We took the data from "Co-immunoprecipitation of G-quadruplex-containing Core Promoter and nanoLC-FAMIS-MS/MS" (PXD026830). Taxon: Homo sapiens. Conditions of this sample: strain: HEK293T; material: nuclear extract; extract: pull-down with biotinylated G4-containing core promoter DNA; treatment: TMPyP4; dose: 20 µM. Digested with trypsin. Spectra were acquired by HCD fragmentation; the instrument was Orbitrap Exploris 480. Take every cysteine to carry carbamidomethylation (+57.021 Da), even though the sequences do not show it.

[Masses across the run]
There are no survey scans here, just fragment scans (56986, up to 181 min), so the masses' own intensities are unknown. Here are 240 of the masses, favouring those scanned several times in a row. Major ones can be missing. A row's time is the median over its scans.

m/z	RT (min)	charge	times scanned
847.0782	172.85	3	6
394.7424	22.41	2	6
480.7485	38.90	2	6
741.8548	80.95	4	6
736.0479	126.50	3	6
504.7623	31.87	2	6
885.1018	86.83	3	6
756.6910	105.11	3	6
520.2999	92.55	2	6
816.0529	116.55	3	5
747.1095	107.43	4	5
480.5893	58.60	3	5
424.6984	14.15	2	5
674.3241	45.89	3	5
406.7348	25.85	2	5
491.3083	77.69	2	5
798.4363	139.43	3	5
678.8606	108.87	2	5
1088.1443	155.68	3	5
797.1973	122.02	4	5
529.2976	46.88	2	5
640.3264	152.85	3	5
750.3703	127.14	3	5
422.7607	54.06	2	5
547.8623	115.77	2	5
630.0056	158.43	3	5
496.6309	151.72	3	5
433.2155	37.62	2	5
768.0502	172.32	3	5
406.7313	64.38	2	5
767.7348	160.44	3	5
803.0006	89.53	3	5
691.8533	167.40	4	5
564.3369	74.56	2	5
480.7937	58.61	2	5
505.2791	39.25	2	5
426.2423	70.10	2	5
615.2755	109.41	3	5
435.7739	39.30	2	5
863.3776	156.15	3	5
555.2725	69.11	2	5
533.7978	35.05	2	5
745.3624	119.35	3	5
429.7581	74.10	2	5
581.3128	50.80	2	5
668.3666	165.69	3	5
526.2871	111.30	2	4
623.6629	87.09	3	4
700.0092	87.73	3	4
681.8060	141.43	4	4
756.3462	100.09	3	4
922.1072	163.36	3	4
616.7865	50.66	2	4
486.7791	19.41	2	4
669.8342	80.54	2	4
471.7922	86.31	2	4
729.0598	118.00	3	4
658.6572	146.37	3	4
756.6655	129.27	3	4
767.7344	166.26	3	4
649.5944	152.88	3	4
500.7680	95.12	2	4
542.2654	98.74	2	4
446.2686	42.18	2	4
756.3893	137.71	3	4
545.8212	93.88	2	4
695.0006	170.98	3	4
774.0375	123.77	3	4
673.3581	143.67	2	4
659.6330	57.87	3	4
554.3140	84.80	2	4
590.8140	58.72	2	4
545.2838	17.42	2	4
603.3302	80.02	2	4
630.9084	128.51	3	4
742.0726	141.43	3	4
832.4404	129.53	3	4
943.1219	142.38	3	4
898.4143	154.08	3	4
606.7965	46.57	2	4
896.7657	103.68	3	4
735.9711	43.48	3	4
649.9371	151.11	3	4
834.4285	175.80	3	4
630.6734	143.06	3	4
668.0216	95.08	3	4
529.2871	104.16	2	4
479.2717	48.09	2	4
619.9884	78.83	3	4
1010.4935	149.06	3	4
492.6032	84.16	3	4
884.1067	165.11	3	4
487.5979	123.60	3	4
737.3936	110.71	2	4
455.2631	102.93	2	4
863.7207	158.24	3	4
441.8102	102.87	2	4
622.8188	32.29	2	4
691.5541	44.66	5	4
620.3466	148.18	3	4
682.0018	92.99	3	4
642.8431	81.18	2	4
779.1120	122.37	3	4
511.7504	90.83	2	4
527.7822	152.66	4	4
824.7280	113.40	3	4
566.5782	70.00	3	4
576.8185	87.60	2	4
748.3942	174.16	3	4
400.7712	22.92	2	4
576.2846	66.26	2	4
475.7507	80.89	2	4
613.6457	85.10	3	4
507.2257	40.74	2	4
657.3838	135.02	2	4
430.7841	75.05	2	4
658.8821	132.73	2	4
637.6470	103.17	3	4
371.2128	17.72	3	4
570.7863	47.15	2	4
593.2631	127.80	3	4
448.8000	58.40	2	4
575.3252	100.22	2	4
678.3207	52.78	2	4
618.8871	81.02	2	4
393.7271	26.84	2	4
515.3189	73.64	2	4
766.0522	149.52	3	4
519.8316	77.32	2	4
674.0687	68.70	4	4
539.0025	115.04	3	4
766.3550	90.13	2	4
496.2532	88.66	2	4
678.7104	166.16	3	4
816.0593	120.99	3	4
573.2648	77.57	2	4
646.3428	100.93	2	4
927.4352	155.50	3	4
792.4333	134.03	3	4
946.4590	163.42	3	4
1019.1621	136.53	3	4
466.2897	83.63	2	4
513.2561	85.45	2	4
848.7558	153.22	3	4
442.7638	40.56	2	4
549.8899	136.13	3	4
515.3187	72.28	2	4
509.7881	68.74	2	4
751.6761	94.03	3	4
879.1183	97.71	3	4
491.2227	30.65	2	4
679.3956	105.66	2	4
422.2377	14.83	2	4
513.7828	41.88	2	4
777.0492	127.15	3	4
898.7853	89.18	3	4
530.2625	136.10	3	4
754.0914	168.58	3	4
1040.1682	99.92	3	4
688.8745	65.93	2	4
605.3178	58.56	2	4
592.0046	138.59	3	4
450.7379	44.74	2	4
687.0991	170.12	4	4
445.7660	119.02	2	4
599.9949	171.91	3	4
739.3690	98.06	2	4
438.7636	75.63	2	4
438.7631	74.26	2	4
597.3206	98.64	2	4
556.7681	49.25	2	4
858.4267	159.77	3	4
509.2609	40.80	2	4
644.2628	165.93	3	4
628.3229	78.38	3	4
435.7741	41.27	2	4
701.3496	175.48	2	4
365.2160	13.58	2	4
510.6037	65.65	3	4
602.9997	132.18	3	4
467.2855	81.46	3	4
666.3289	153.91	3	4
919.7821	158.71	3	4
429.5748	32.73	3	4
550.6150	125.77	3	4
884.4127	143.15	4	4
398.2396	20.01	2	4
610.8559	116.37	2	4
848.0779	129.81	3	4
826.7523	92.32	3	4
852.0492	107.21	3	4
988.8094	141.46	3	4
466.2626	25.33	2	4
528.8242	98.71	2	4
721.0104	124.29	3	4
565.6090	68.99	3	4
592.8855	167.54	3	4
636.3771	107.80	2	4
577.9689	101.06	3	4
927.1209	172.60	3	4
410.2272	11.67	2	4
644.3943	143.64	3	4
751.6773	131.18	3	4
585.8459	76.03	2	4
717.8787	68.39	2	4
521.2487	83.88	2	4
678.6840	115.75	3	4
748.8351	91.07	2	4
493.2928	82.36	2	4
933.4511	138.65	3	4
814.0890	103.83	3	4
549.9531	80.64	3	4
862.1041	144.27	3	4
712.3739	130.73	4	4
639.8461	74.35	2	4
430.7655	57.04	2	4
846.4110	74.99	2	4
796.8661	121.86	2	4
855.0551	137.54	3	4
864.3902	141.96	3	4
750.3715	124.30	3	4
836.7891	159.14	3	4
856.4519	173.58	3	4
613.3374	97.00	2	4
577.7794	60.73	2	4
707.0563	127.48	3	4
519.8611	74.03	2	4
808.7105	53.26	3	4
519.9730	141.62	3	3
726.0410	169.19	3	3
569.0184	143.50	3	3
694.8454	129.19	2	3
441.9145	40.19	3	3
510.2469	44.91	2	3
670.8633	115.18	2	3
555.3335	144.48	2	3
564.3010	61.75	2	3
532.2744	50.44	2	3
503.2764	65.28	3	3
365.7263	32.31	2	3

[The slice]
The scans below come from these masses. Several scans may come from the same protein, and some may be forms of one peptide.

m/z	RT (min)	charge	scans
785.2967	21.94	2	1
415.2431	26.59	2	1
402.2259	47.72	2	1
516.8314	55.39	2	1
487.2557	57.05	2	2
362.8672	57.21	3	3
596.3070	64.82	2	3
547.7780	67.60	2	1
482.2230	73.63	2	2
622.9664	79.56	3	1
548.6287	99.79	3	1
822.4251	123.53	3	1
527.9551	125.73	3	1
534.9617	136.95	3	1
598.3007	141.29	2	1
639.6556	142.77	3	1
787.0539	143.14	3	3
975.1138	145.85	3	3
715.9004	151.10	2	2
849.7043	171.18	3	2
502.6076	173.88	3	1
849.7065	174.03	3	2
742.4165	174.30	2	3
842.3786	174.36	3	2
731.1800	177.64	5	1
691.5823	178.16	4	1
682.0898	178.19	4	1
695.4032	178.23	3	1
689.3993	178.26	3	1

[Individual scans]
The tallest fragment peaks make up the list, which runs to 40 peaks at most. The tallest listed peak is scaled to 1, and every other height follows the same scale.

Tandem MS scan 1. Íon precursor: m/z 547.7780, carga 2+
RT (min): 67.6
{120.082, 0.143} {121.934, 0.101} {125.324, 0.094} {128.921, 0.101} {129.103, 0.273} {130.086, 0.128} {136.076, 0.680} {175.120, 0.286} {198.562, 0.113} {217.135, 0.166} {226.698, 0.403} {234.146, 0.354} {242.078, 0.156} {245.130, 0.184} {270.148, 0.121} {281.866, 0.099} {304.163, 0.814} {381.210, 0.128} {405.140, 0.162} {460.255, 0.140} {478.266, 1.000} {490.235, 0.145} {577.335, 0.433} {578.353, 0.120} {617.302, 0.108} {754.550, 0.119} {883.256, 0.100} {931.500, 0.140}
Candidate peptides:
#1 YGS[Dehydrated]DIVPFSK, probability 45%
#2 YGSD[Dehydrated]IVPFSK, probability 40%
Positional isomers that this scan does not fully resolve.
From: X-ray repair cross-complementing protein 5 (XRCC5, P13010)
Labelled peaks under the best match: 120.082: imm F, 129.103: y1-H2O, 130.086: y1-NH3, 136.076: imm Y, 217.135: PF-CO internal, 234.146: y2, 242.078: GS[Dehydrated]D internal, 245.130: PF internal, 381.210: y3, 405.140: b4, 460.255: y4-H2O, 478.266: y4, 577.335: y5, 617.302: b6, 931.500: y9

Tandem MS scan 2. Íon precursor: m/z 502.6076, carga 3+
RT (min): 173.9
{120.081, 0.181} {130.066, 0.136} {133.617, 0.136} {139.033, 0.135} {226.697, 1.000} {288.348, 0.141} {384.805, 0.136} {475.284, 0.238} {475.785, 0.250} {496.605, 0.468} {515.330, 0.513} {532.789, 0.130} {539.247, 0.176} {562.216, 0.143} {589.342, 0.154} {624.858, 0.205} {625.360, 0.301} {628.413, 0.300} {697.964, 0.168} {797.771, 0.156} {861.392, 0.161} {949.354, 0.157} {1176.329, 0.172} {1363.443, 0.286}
Candidate peptides:
#1 QEAIDWLLGLAVR with a sodium ion in place of a proton (+21.982 Da) (unlocalised), probability 40%
From: RNA transcription, translation and transport factor protein (RTRAF, Q9Y224), if the peptide is right
Labelled peaks: 496.605: parent-H2O^3+, 515.330: y5, 562.216: b5-NH3, 589.342: y10^2+, 624.858: y11^2+, 625.360: y11^2+ isotope, 628.413: y6

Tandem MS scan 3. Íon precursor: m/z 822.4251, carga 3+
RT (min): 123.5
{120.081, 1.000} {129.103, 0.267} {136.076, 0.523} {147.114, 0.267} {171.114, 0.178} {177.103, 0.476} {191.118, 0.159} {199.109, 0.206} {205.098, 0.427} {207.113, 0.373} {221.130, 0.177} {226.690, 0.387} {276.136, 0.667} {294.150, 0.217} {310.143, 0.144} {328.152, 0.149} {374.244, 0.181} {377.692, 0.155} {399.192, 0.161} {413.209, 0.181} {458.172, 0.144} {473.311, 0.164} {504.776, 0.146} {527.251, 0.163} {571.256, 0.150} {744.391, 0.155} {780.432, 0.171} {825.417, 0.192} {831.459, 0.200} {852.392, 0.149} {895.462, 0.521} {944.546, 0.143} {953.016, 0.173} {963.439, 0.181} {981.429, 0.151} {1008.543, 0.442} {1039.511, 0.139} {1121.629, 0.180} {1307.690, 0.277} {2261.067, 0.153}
Candidate peptides:
#1 YAPTEAQLNAVDALIDSM[Oxidation]SLAKK, probability 90%
From: X-ray repair cross-complementing protein 5 (XRCC5, P13010)
Labelled peaks: 129.103: y1-H2O, 136.076: imm Y, 147.114: y1, 207.113: a2, 310.143: PTE-H2O internal, 328.152: PTE internal, 399.192: APTE internal, 504.776: y9^2+, 527.251: PTEAQ internal, 744.391: y21^3+, 780.432: y7, 831.459: y8-CH4SO, 895.462: y8, 944.546: y9-CH4SO, 1008.543: y9, 1121.629: y10, 1307.690: y12

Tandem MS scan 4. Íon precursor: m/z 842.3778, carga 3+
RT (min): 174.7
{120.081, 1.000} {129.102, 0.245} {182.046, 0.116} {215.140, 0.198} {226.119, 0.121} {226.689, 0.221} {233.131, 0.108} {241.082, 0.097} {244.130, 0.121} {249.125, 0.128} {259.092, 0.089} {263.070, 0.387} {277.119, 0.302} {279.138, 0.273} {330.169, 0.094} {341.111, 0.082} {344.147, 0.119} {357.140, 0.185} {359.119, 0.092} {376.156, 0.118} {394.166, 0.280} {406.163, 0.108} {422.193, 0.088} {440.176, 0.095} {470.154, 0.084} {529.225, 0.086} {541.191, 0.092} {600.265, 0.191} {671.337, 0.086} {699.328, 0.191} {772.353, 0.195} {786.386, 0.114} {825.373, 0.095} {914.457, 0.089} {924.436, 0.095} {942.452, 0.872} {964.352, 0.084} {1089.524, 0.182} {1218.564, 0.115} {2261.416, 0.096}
Candidate peptides:
#1 DKPSGDTAAVFEEGGDVDDLLDM[Oxidation]I, probability 90%
From: X-ray repair cross-complementing protein 5 (XRCC5, P13010)
Labelled peaks: 120.081: imm F, 215.140: y2-CH4SO, 226.119: b2-H2O, 241.082: EE-H2O internal, 244.130: b2, 249.125: FE-CO internal, 259.092: EE internal, 263.070: DM[Oxidation] internal, 277.119: FE internal, 279.138: y2, 330.169: y3-CH4SO, 344.147: DDL internal, 357.140: PSGD internal, 359.119: EGGD internal, 376.156: y3-H2O, 394.166: y3, 406.163: FEE internal, 422.193: b9^2+, 529.225: PSGDTA internal, 600.265: b6, 772.353: b8, 786.386: y7-CH4SO, 825.373: b9-H2O, 914.457: a10, 942.452: b10, 1089.524: b11, 1218.564: b12

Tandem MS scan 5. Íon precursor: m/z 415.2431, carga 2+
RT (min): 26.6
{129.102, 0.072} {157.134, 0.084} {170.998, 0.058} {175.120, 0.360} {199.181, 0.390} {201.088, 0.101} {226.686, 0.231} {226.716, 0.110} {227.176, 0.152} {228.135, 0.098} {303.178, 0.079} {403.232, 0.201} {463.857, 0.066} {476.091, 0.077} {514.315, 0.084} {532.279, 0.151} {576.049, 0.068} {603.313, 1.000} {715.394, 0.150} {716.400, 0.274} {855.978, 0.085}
Candidate peptides:
#1 LLAELDR, probability 99%
From: GTP-binding protein REM 2 (REM2, Q8IYK8)
Labelled peaks: 175.120: y1, 199.181: a2, 201.088: AE internal, 227.176: b2, 403.232: y3, 532.279: y4, 603.313: y5, 716.400: y6

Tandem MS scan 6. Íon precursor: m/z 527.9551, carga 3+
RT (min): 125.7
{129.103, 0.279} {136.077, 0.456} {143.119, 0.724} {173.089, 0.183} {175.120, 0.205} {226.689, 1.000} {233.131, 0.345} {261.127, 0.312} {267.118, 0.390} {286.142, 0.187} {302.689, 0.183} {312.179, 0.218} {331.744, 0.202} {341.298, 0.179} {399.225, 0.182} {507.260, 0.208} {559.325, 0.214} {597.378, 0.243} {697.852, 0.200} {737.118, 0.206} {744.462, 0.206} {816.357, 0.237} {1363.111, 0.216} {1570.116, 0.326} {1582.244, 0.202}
Candidate peptides: no peptide assigned

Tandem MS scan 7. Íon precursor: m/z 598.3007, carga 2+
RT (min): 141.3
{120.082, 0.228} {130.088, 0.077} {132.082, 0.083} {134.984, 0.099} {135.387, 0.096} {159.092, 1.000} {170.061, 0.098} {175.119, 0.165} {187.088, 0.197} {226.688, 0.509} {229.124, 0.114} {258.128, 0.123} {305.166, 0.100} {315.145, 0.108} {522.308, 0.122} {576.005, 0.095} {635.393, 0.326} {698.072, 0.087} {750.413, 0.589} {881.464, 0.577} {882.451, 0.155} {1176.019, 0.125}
Candidate peptides:
#1 GAWMDLSIFR, probability 99%
From: Jerky protein homolog-like (JRKL, Q9Y4A0)
Labelled peaks: 120.082: imm F, 159.092: imm W, 175.119: y1, 305.166: y2-NH3, 315.145: b3, 522.308: y4, 635.393: y5, 750.413: y6, 881.464: y7

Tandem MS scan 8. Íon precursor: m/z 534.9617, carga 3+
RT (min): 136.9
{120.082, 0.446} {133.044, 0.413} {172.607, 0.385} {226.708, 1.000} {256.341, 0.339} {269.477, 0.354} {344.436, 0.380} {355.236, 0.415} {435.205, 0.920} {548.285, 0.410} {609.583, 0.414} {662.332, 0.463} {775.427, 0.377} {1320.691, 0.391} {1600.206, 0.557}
Candidate peptides:
#1 QLILSCLLNICQK, probability 90%
From: HEAT repeat-containing protein 1 (HEATR1, Q9H583)
Labelled peaks: 133.044: imm C(cam), 355.236: b3, 435.205: y3, 548.285: y4, 662.332: y5, 775.427: y6

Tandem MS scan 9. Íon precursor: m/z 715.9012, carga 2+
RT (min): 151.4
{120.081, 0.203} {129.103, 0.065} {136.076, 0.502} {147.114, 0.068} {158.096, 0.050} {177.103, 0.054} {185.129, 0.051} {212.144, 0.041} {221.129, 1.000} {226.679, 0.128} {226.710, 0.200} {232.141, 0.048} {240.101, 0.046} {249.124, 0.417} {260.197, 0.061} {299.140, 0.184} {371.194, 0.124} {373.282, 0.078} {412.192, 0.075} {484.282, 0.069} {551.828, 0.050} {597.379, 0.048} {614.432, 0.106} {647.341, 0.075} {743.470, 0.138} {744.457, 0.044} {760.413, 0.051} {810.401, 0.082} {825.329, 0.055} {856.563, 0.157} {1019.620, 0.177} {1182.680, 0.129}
Candidate peptides:
#1 TFYYLEQLILK, probability 99%
From: 60S ribosomal export protein NMD3 (NMD3, Q96D46)
Labelled peaks: 120.081: imm F, 129.103: y1-H2O, 136.076: imm Y, 147.114: y1, 221.129: a2, 249.124: b2, 260.197: y2, 371.194: LEQ internal, 373.282: y3, 412.192: b3, 484.282: LEQL internal, 614.432: y5, 743.470: y6, 856.563: y7, 1019.620: y8, 1182.680: y9

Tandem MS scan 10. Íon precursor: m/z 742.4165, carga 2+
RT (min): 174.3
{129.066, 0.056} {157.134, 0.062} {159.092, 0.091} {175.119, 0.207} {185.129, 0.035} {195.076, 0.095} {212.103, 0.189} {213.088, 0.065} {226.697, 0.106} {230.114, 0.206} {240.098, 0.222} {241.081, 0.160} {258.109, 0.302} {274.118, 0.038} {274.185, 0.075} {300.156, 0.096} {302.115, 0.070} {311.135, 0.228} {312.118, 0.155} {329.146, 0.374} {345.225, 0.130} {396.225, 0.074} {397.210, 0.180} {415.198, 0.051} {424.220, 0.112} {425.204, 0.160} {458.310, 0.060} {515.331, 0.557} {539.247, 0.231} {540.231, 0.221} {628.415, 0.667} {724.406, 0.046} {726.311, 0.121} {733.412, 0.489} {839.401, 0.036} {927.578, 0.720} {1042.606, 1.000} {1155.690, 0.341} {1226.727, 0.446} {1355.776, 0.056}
Candidate peptides:
#1 QEAIDWLLGLAVR, probability 99%
From: RNA transcription, translation and transport factor protein (RTRAF, Q9Y224)
Labelled peaks: 157.134: AI-CO internal, 159.092: imm W, 175.119: y1, 185.129: AI internal, 230.114: a2, 240.098: b2-H2O, 241.081: b2-NH3, 258.109: b2, 274.118: DW-CO internal, 274.185: y2, 300.156: AID internal, 302.115: DW internal, 311.135: b3-H2O, 312.118: b3-NH3, 329.146: b3, 345.225: y3, 415.198: IDW internal, 424.220: b4-H2O, 425.204: b4-NH3, 458.310: y4, 515.331: y5, 539.247: b5-H2O, 540.231: b5-NH3, 628.415: y6, 726.311: b6-NH3, 733.412: parent-H2O^2+, 839.401: b7-NH3, 927.578: y8, 1042.606: y9, 1155.690: y10, 1226.727: y11, 1355.776: y12

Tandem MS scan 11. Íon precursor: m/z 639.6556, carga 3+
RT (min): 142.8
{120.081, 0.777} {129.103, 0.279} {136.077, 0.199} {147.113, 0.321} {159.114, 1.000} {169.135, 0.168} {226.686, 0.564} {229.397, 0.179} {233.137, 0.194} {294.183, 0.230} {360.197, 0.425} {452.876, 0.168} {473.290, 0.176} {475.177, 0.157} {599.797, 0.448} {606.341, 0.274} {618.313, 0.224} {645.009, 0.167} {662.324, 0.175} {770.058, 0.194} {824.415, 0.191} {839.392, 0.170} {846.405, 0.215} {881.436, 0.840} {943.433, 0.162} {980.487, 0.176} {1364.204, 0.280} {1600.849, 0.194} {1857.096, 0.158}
Candidate peptides: unknown

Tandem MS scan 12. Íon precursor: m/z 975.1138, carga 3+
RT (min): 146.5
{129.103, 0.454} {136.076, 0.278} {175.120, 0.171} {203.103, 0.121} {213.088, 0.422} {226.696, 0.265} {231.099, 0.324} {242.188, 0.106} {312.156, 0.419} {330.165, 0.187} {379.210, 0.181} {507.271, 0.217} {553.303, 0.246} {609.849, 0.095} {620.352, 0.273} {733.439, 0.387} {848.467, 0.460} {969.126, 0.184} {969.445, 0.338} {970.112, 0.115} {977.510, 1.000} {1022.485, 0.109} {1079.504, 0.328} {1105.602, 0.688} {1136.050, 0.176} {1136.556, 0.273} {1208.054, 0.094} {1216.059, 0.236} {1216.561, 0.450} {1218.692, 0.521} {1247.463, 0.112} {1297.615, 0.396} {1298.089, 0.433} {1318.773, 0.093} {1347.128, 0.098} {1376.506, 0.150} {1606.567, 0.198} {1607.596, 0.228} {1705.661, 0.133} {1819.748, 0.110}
Candidate peptides:
#1 ETVYCLNDDDETEVLKEDIIQGFR plus a sodium ion in place of a proton (+21.982 Da), site not determined, probability 90%
From: X-ray repair cross-complementing protein 5 (XRCC5, P13010)
Labelled peaks: 136.076: imm Y, 175.120: y1, 203.103: a2, 213.088: b2-H2O, 231.099: b2, 242.188: LK internal, 312.156: b3-H2O, 330.165: b3, 379.210: y3, 507.271: y4, 553.303: y9^2+, 609.849: y10^2+, 620.352: y5, 733.439: y6, 848.467: y7, 969.126: parent-H2O^3+, 969.445: parent-NH3^3+, 977.510: y8, 1022.485: y17^2+, 1079.504: y18^2+, 1105.602: y9, 1136.050: y19^2+, 1136.556: y19^2+ isotope, 1216.059: y20^2+, 1216.561: y20^2+ isotope, 1218.692: y10, 1247.463: b10, 1347.128: y22^2+, 1376.506: b11, 1705.661: b14

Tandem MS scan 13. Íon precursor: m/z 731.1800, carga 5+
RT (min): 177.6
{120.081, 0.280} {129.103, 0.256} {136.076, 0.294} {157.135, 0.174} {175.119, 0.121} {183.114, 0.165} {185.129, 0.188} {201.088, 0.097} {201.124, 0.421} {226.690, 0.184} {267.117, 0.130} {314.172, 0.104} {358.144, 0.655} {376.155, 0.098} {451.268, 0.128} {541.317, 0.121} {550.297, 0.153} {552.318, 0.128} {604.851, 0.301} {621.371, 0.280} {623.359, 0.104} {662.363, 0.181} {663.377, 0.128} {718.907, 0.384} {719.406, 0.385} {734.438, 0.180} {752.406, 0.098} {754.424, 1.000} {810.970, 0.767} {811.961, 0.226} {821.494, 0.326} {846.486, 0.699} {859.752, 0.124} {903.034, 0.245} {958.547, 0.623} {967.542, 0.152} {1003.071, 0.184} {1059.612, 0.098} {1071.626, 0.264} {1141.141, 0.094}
Candidate peptides:
#1 EVM[Oxidation]FTEEDVKFYLAELALALDHLHSLGIIYR, probability 99%
From: Ribosomal protein S6 kinase alpha-2 (RPS6KA2, Q15349) (or a close relative)
Labelled peaks: 120.081: imm F, 136.076: imm Y, 157.135: LA-CO internal, 175.119: y1, 185.129: LA internal, 201.088: AE internal, 201.124: a2, 314.172: LAE internal, 358.144: b3-H2O, 376.155: b3, 451.268: y3, 552.318: KFYL internal, 604.851: y10^2+, 621.371: y5, 662.363: y11^2+, 718.907: y12^2+, 719.406: y12^2+ isotope, 754.424: y13^2+, 810.970: y14^2+, 821.494: y7, 846.486: y15^2+, 903.034: y16^2+, 958.547: y8, 967.542: y17^2+, 1003.071: y18^2+, 1059.612: y19^2+, 1071.626: y9, 1141.141: y20^2+

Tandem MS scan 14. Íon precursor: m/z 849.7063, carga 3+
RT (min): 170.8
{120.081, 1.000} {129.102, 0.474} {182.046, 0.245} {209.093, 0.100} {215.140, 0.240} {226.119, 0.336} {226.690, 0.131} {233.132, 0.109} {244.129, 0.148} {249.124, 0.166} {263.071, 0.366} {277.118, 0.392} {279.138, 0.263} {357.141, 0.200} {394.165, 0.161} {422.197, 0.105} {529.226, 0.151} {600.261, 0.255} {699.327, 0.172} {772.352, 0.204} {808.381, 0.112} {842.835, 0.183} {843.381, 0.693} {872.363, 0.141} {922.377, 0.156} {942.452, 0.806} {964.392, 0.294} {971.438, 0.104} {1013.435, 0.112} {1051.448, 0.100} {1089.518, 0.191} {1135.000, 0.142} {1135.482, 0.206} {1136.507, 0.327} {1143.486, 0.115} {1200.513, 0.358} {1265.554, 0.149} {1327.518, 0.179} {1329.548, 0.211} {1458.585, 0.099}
Compared with scan 4, this peptide measures about 21.99 Da heavier. Recurring here: scan 4's b2, b6, b8, b9^2+, b10, b11, y2 and y3.
Candidate peptides:
#1 DKPSGDTAAVFEEGGDVDDLLDM[Oxidation]I with a sodium ion in place of a proton (+21.982 Da) (unlocalised), probability 90%
From: X-ray repair cross-complementing protein 5 (XRCC5, P13010)
Labelled peaks: 120.081: imm F, 215.140: y2-CH4SO, 226.119: b2-H2O, 244.129: b2, 249.124: FE-CO internal, 263.071: DM[Oxidation] internal, 277.118: FE internal, 279.138: y2, 357.141: PSGD internal, 394.165: y3, 422.197: b9^2+, 529.226: PSGDTA internal, 600.261: b6, 772.352: b8, 843.381: b9, 872.363: y7, 942.452: b10, 964.392: b19^2+, 971.438: y8, 1089.518: b11, 1135.000: b22^2+, 1136.507: y11-CH4SO, 1143.486: y10, 1200.513: y11, 1265.554: y12-CH4SO, 1329.548: y12, 1458.585: y13

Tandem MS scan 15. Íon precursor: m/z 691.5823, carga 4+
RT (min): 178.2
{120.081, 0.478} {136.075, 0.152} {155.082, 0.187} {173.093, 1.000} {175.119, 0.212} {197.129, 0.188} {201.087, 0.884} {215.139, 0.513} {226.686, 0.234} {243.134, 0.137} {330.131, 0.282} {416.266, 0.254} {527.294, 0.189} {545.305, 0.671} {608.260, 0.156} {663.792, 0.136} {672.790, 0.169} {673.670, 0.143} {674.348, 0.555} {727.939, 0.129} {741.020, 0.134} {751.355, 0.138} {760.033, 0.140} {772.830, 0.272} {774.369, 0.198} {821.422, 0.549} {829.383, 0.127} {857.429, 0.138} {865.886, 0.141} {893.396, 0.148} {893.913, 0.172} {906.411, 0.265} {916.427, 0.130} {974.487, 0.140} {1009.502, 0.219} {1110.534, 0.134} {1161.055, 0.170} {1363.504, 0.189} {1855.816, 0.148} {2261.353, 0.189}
Candidate peptides:
#1 AEEITSDAAYVIQDLATLFEELQR with a calcium ion in place of two protons (+37.947 Da) (unlocalised), probability 40%
From: HEAT repeat-containing protein 1 (HEATR1, Q9H583), if the peptide is right
Labelled peaks: 120.081: imm F, 136.075: imm Y, 173.093: a2, 175.119: y1, 197.129: IT-H2O internal, 201.087: b2, 215.139: IT internal, 243.134: EI internal, 330.131: b3, 416.266: y3, 527.294: y4-H2O, 545.305: y4, 674.348: y5, 821.422: y6, 1009.502: y17^2+, 1110.534: y19^2+, 1161.055: y20^2+

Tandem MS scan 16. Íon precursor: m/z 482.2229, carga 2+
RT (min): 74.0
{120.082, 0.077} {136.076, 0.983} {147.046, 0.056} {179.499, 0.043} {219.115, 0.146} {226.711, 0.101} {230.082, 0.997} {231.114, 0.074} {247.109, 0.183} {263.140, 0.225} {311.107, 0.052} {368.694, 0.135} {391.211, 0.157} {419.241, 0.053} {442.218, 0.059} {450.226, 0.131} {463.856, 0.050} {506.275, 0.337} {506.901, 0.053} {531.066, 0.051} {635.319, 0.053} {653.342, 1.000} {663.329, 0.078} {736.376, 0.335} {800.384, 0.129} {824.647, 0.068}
Candidate peptides:
#1 YM[Oxidation]FSRPF, probability 99%
From: Large ribosomal subunit protein eL21 (RPL21, P46778)
Labelled peaks: 120.082: imm F, 136.076: imm Y, 247.109: b2-CH4SO, 263.140: y2, 311.107: b2, 391.211: FSR internal, 419.241: y3, 450.226: parent-CH4SO^2+, 506.275: y4, 653.342: y5, 736.376: y6-CH4SO, 800.384: y6

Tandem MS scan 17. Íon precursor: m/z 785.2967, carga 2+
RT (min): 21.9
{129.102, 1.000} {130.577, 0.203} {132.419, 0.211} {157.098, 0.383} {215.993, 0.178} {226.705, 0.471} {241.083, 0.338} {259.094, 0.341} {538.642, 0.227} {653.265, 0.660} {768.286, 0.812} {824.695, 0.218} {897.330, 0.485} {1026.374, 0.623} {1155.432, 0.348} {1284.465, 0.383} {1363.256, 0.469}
Candidate peptides:
#1 GVEEEEEDGEM[Dioxidation]RE, probability 85%
From: Small nuclear ribonucleoprotein F (SNRPF, P62306)
Labelled peaks: 129.102: a2, 157.098: b2, 241.083: EE-H2O internal, 259.094: EE internal, 653.265: y5, 768.286: y6, 897.330: y7, 1026.374: y8, 1155.432: y9, 1284.465: y10

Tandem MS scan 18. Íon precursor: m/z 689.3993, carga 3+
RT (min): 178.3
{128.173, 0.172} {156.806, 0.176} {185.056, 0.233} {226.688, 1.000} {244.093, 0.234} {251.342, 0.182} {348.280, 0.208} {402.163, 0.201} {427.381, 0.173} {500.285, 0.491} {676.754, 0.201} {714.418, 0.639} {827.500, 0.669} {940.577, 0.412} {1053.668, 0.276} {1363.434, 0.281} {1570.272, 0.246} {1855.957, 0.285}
Candidate peptides:
#1 NESAIVSAIQILLTLLET[Dehydrated]R, probability 25%
#2 NESAIVSAIQILLTLLE[Dehydrated]TR, probability 10%
Positional isomers that this scan does not fully resolve.
From: Serine/threonine-protein phosphatase 6 regulatory subunit 3 (PPP6R3, Q5H9R7), if the peptide is right
Labelled peaks under the best match: 244.093: b2, 402.163: b4, 500.285: y4, 714.418: y6, 827.500: y7, 940.577: y8, 1053.668: y9

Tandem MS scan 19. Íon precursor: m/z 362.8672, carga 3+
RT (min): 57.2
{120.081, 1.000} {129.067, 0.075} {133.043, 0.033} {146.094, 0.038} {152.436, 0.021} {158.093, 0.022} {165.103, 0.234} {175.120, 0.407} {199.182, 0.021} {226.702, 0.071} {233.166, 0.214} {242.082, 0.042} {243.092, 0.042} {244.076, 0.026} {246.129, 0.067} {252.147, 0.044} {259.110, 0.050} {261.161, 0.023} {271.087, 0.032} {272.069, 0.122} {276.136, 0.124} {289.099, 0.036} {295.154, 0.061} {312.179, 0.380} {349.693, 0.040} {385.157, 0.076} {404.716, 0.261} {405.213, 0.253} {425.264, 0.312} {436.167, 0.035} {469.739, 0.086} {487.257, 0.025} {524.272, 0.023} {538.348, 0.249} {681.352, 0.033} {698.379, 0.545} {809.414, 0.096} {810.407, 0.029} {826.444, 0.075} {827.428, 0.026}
Candidate peptides:
#1 LFQCLLHR, probability 99%
From: X-ray repair cross-complementing protein 5 (XRCC5, P13010)
Labelled peaks: 120.081: imm F, 133.043: imm C(cam), 158.093: y1-NH3, 175.120: y1, 233.166: a2, 261.161: b2, 276.136: FQ internal, 289.099: QC internal, 295.154: y2-NH3, 312.179: y2, 349.693: y5^2+, 405.213: y6-NH3^2+, 425.264: y3, 436.167: FQC internal, 487.257: y7^2+, 538.348: y4, 681.352: y5-NH3, 698.379: y5, 809.414: y6-NH3, 826.444: y6

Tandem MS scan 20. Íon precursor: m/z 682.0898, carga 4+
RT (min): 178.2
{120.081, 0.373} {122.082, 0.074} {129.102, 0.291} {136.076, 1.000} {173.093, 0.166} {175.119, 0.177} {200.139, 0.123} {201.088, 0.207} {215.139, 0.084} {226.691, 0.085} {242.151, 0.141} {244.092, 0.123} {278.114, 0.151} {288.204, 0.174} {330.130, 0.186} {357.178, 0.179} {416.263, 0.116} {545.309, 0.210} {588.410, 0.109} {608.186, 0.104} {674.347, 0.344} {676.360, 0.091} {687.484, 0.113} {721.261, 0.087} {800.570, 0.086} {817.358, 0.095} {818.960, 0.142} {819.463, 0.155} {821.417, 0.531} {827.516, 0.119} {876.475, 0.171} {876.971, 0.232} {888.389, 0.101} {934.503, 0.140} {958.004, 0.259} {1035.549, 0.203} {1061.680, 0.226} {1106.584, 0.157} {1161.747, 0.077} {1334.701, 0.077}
Candidate peptides:
#1 AEEITSDAAYVIQDLATLFEELQR, probability 90%
From: HEAT repeat-containing protein 1 (HEATR1, Q9H583)
Labelled peaks: 120.081: imm F, 136.076: imm Y, 173.093: a2, 175.119: y1, 201.088: b2, 215.139: IT internal, 242.151: IQ internal, 244.092: QD internal, 330.130: b3, 357.178: IQD internal, 416.263: y3, 545.309: y4, 674.347: y5, 817.358: b8, 821.417: y6, 888.389: b9, 934.503: y7, 1035.549: y8, 1106.584: y9, 1334.701: y11

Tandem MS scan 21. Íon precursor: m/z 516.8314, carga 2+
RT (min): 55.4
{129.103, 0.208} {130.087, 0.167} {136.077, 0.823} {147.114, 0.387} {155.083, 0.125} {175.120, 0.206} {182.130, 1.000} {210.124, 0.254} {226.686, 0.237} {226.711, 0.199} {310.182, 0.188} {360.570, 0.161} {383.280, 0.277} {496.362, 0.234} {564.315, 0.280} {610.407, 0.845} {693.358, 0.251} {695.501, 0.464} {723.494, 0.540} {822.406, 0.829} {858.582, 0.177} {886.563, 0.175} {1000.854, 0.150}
Candidate peptides:
#1 RLLINLYK, probability 99%
From: Nucleolar protein 11 (NOL11, Q9H8H0)
Labelled peaks: 129.103: y1-H2O, 130.087: y1-NH3, 136.077: imm Y, 147.114: y1, 310.182: y2, 383.280: b3, 496.362: b4, 610.407: b5, 695.501: a6, 723.494: b6, 886.563: b7

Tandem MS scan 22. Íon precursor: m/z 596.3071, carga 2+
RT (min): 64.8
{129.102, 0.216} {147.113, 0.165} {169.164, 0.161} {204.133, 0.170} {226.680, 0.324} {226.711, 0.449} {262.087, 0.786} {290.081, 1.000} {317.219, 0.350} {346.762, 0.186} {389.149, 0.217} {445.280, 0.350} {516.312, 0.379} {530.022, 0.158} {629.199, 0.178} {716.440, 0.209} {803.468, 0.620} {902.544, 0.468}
Candidate peptides:
#1 CEVSSLAGALGK, probability 99%
From: Nucleolar protein 11 (NOL11, Q9H8H0)
Labelled peaks: 129.102: y1-H2O, 147.113: y1, 204.133: y2, 262.087: a2, 290.081: b2, 317.219: y3, 389.149: b3, 445.280: y5, 516.312: y6, 716.440: y8, 803.468: y9, 902.544: y10

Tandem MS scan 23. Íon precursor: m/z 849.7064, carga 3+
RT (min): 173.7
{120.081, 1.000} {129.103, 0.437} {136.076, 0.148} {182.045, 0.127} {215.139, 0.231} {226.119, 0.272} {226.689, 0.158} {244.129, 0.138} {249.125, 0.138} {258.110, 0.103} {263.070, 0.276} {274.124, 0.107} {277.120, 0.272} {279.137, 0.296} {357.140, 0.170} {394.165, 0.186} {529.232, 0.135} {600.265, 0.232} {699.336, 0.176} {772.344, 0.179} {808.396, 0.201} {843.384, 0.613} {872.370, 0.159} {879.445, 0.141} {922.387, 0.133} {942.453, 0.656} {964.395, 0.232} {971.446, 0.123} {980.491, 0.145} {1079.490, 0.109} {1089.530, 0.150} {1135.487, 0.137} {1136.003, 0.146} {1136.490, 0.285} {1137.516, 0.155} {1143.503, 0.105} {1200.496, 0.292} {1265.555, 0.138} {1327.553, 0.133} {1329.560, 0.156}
Same precursor as scan 14, but 3 min later. A modification may sit on another residue here, which would move the fragments between the two sites. The peaks in common include scan 14's b19^2+, y2, y3, y7, y8, y10, y11 and y12.
Candidate peptides:
#1 DKPSGDTAAVFEEGGDVDDLLDM[Oxidation]I plus a sodium ion in place of a proton (+21.982 Da), site not determined, probability 90%
From: X-ray repair cross-complementing protein 5 (XRCC5, P13010)
Labelled peaks: 120.081: imm F, 215.139: y2-CH4SO, 226.119: b2-H2O, 244.129: b2, 249.125: FE-CO internal, 263.070: DM[Oxidation] internal, 277.120: FE internal, 279.137: y2, 357.140: PSGD internal, 394.165: y3, 600.265: b6, 772.344: b8, 843.384: b9, 872.370: y7, 942.453: b10, 964.395: b19^2+, 971.446: y8, 1079.490: y10-CH4SO, 1089.530: b11, 1143.503: y10, 1200.496: y11, 1265.555: y12-CH4SO, 1329.560: y12

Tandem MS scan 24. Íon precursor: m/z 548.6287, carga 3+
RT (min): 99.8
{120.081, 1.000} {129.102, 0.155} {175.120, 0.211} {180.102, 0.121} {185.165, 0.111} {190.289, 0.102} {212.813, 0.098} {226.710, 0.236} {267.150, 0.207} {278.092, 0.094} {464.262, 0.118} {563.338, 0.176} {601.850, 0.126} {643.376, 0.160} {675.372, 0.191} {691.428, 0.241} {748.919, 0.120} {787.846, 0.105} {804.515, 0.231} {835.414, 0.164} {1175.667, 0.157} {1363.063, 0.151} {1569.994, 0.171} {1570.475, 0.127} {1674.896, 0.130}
Candidate peptides:
#1 FFM[Oxidation]GNQVLKVFAAR, probability 99%
From: X-ray repair cross-complementing protein 5 (XRCC5, P13010)
Labelled peaks: 120.081: imm F, 175.120: y1, 267.150: a2, 464.262: y4, 563.338: y5, 601.850: y11^2+, 643.376: y12-CH4SO^2+, 675.372: y12^2+, 691.428: y6, 748.919: y13^2+, 804.515: y7

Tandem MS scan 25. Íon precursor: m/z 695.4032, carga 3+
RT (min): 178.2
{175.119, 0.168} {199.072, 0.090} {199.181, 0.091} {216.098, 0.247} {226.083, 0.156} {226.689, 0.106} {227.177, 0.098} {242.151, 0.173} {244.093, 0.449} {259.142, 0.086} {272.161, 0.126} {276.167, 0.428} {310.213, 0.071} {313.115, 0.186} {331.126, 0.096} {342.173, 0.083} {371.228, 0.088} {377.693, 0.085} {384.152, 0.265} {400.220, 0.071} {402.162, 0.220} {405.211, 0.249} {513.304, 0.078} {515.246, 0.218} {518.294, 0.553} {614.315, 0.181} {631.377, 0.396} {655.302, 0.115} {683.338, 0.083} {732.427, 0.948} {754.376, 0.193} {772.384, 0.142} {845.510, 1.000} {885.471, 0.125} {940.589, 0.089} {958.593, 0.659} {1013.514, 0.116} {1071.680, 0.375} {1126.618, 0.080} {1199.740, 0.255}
Candidate peptides:
#1 NESAIVSAIQILLTLLETR, probability 99%
From: Serine/threonine-protein phosphatase 6 regulatory subunit 3 (PPP6R3, Q5H9R7)
Labelled peaks: 175.119: y1, 199.181: IL-CO internal, 216.098: a2, 226.083: b2-H2O, 227.177: IL internal, 242.151: IQ internal, 244.093: b2, 259.142: y2-NH3, 272.161: SAI internal, 276.167: y2, 313.115: b3-H2O, 331.126: b3, 371.228: SAIV internal, 384.152: b4-H2O, 400.220: SAIQ internal, 402.162: b4, 405.211: y3, 515.246: b5, 518.294: y4, 614.315: b6, 631.377: y5, 683.338: b7-H2O, 732.427: y6, 754.376: b8-H2O, 772.384: b8, 845.510: y7, 885.471: b9, 940.589: y8-H2O, 958.593: y8, 1071.680: y9, 1126.618: b11, 1199.740: y10

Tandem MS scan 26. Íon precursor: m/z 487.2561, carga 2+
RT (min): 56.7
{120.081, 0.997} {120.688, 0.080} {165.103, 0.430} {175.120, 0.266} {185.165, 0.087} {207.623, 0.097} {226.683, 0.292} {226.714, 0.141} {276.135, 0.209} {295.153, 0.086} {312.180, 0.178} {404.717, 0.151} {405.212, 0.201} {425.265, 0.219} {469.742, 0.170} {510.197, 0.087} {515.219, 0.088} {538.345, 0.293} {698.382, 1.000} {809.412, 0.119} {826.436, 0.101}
Compared with scan 19, this peptide measures about 113.08 Da lighter. Shared peaks include that scan's y1, y2, y3, y4, y5 and y6.
Candidate peptides:
#1 FQCLLHR, probability 99%
From: X-ray repair cross-complementing protein 5 (XRCC5, P13010)
Labelled peaks: 120.081: imm F, 175.120: y1, 276.135: b2, 295.153: y2-NH3, 312.180: y2, 405.212: y6-NH3^2+, 425.265: y3, 538.345: y4, 698.382: y5, 809.412: y6-NH3, 826.436: y6

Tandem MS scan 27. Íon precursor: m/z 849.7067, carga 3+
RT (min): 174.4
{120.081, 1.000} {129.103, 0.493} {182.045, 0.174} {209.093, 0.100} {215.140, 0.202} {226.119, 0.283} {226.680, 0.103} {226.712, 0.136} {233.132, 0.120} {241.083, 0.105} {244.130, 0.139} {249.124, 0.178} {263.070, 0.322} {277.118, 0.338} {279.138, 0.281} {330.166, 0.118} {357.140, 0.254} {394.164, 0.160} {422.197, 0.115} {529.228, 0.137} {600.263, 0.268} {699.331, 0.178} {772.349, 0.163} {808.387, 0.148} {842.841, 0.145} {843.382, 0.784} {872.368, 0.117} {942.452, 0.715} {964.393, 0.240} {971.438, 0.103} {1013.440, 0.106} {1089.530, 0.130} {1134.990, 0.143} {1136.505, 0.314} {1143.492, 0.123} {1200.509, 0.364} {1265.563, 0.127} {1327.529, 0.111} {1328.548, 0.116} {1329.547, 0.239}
Same precursor as scan 23. Recurring here: scan 23's b19^2+, y2, y3, y7, y8, y10, y11 and y12.
Candidate peptides:
#1 DKPSGDTAAVFEEGGDVDDLLDM[Oxidation]I plus a sodium ion in place of a proton (+21.982 Da), site not determined, probability 90%
From: X-ray repair cross-complementing protein 5 (XRCC5, P13010)
Labelled peaks: 120.081: imm F, 215.140: y2-CH4SO, 226.119: b2-H2O, 244.130: b2, 249.124: FE-CO internal, 263.070: DM[Oxidation] internal, 277.118: FE internal, 279.138: y2, 330.166: y3-CH4SO, 357.140: PSGD internal, 394.164: y3, 422.197: b9^2+, 529.228: PSGDTA internal, 600.263: b6, 772.349: b8, 843.382: b9, 872.368: y7, 942.452: b10, 964.393: b19^2+, 971.438: y8, 1089.530: b11, 1134.990: b22^2+, 1136.505: y11-CH4SO, 1143.492: y10, 1200.509: y11, 1329.547: y12

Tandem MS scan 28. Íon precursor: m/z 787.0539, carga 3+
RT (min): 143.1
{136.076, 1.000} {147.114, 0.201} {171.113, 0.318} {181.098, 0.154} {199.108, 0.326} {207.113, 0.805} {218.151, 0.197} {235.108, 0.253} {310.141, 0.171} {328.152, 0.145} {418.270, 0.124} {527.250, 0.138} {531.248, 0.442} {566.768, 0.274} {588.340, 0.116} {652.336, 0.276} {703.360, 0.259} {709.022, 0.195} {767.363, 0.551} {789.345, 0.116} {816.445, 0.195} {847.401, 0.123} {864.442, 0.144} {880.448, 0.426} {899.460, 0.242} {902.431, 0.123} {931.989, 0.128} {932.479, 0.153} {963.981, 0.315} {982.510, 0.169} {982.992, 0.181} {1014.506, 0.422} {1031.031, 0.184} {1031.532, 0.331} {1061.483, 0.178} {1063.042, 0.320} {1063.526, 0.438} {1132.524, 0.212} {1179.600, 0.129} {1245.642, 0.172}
Candidate peptides:
#1 YAPTEAQLNAVDALIDSM[Oxidation]SLAK and a sodium ion in place of a proton (+21.982 Da), position not fixed by the fragments, probability 40%
From: X-ray repair cross-complementing protein 5 (XRCC5, P13010), if the peptide is right
Labelled peaks: 136.076: imm Y, 147.114: y1, 171.113: AV internal, 181.098: PT-H2O internal, 199.108: PT internal, 207.113: a2, 218.151: y2, 235.108: b2, 310.141: PTE-H2O internal, 328.152: PTE internal, 418.270: y4, 527.250: PTEAQ internal, 588.340: y6-CH4SO, 652.336: y6, 703.360: y7-CH4SO, 709.022: y20^3+, 767.363: y7, 816.445: y8-CH4SO, 880.448: y8, 899.460: y17^2+, 963.981: y18^2+, 982.510: y19-CH4SO^2+, 1014.506: y19^2+

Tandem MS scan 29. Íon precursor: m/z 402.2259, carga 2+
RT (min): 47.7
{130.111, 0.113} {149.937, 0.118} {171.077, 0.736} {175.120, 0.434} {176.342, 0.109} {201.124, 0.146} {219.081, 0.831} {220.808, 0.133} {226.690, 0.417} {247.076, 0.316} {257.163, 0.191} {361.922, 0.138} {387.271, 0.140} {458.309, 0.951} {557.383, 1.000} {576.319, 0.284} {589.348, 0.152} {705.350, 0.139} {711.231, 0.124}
Candidate peptides:
#1 DMVAIVR, probability 98%
From: X-ray repair cross-complementing protein 5 (XRCC5, P13010)
Labelled peaks: 175.120: y1, 219.081: a2, 247.076: b2, 257.163: y2-NH3, 387.271: y3, 458.309: y4, 557.383: y5

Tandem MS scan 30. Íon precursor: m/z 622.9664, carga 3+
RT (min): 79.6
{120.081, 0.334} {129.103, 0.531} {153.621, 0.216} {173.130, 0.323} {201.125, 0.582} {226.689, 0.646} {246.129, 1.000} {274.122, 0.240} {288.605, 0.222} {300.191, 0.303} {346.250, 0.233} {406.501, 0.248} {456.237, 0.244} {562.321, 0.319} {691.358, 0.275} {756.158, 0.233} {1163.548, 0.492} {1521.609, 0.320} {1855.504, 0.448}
Candidate peptides:
#1 CLSLVMDDEIESEAKK, probability 90%
From: Nexilin (NEXN, Q0ZGT2)
Labelled peaks: 129.103: y1-H2O, 246.129: a2, 274.122: b2, 300.191: SLV internal, 346.250: y3, 456.237: b4-H2O, 562.321: y5, 691.358: y6, 1163.548: y10

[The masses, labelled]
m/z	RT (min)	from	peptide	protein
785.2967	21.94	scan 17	GVEEEEEDGEM[Dioxidation]RE	SNRPF
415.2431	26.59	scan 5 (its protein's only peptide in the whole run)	LLAELDR	REM2 (rests on one peptide)
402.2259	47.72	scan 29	DMVAIVR	XRCC5
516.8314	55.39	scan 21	RLLINLYK	NOL11
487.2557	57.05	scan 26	FQCLLHR	XRCC5
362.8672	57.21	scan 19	LFQCLLHR	XRCC5
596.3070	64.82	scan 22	CEVSSLAGALGK	NOL11
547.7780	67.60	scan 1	YGS[Dehydrated]DIVPFSK (site uncertain)	XRCC5
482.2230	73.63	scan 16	YM[Oxidation]FSRPF	RPL21
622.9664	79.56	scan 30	CLSLVMDDEIESEAKK	NEXN
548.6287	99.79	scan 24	FFM[Oxidation]GNQVLKVFAAR	XRCC5
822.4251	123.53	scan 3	YAPTEAQLNAVDALIDSM[Oxidation]SLAKK	XRCC5
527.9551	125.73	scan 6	unknown	-
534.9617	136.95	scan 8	QLILSCLLNICQK	HEATR1
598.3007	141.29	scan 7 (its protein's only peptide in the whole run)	GAWMDLSIFR	JRKL (rests on one peptide)
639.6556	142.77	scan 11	unknown	-
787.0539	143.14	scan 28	YAPTEAQLNAVDALIDSM[Oxidation]SLAK + a sodium ion in place of a proton (+21.982 Da) (site open) (only a guess)	XRCC5, if the peptide is right
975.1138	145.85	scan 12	ETVYCLNDDDETEVLKEDIIQGFR + a sodium ion in place of a proton (+21.982 Da) (site open)	XRCC5
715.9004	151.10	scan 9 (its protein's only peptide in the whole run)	TFYYLEQLILK	NMD3 (rests on one peptide)
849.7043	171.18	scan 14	DKPSGDTAAVFEEGGDVDDLLDM[Oxidation]I and a sodium ion in place of a proton (+21.982 Da), position not fixed by the fragments	XRCC5
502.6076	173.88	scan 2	QEAIDWLLGLAVR with a sodium ion in place of a proton (+21.982 Da) (unlocalised) (only a guess)	RTRAF, if the peptide is right
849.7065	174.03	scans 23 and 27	DKPSGDTAAVFEEGGDVDDLLDM[Oxidation]I with a sodium ion in place of a proton (+21.982 Da); the site is not settled	XRCC5
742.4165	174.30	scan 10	QEAIDWLLGLAVR	RTRAF
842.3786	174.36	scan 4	DKPSGDTAAVFEEGGDVDDLLDM[Oxidation]I	XRCC5
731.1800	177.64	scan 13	EVM[Oxidation]FTEEDVKFYLAELALALDHLHSLGIIYR	RPS6KA2 (or a close relative)
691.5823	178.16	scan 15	AEEITSDAAYVIQDLATLFEELQR, carrying a calcium ion in place of two protons (+37.947 Da) at an undetermined site (only a guess)	HEATR1, if the peptide is right
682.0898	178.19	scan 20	AEEITSDAAYVIQDLATLFEELQR	HEATR1
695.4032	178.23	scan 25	NESAIVSAIQILLTLLETR	PPP6R3
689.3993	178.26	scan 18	NESAIVSAIQILLTLLET[Dehydrated]R (only a guess)	PPP6R3, if the peptide is right

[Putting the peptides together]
- Scans 1, 3, 4, 12, 14, 19, 23, 24, 26, 27 and 29: 8 peptides of X-ray repair cross-complementing protein 5 (XRCC5, P13010). These scans cover residues 292-325, 355-368, 388-394, 444-466, 490-497 and 709-732 of its 732 residues. Scan 28 may belong here too.
- Scans 8 and 20: 2 peptides of HEAT repeat-containing protein 1 (HEATR1, Q9H583). These scans cover residues 963-986 and 1253-1265 of its 2144 residues. Scan 15 may belong here too.
- Scans 21 and 22: 2 peptides of Nucleolar protein 11 (NOL11, Q9H8H0). These scans cover residues 333-344 and 669-676 of its 719 residues.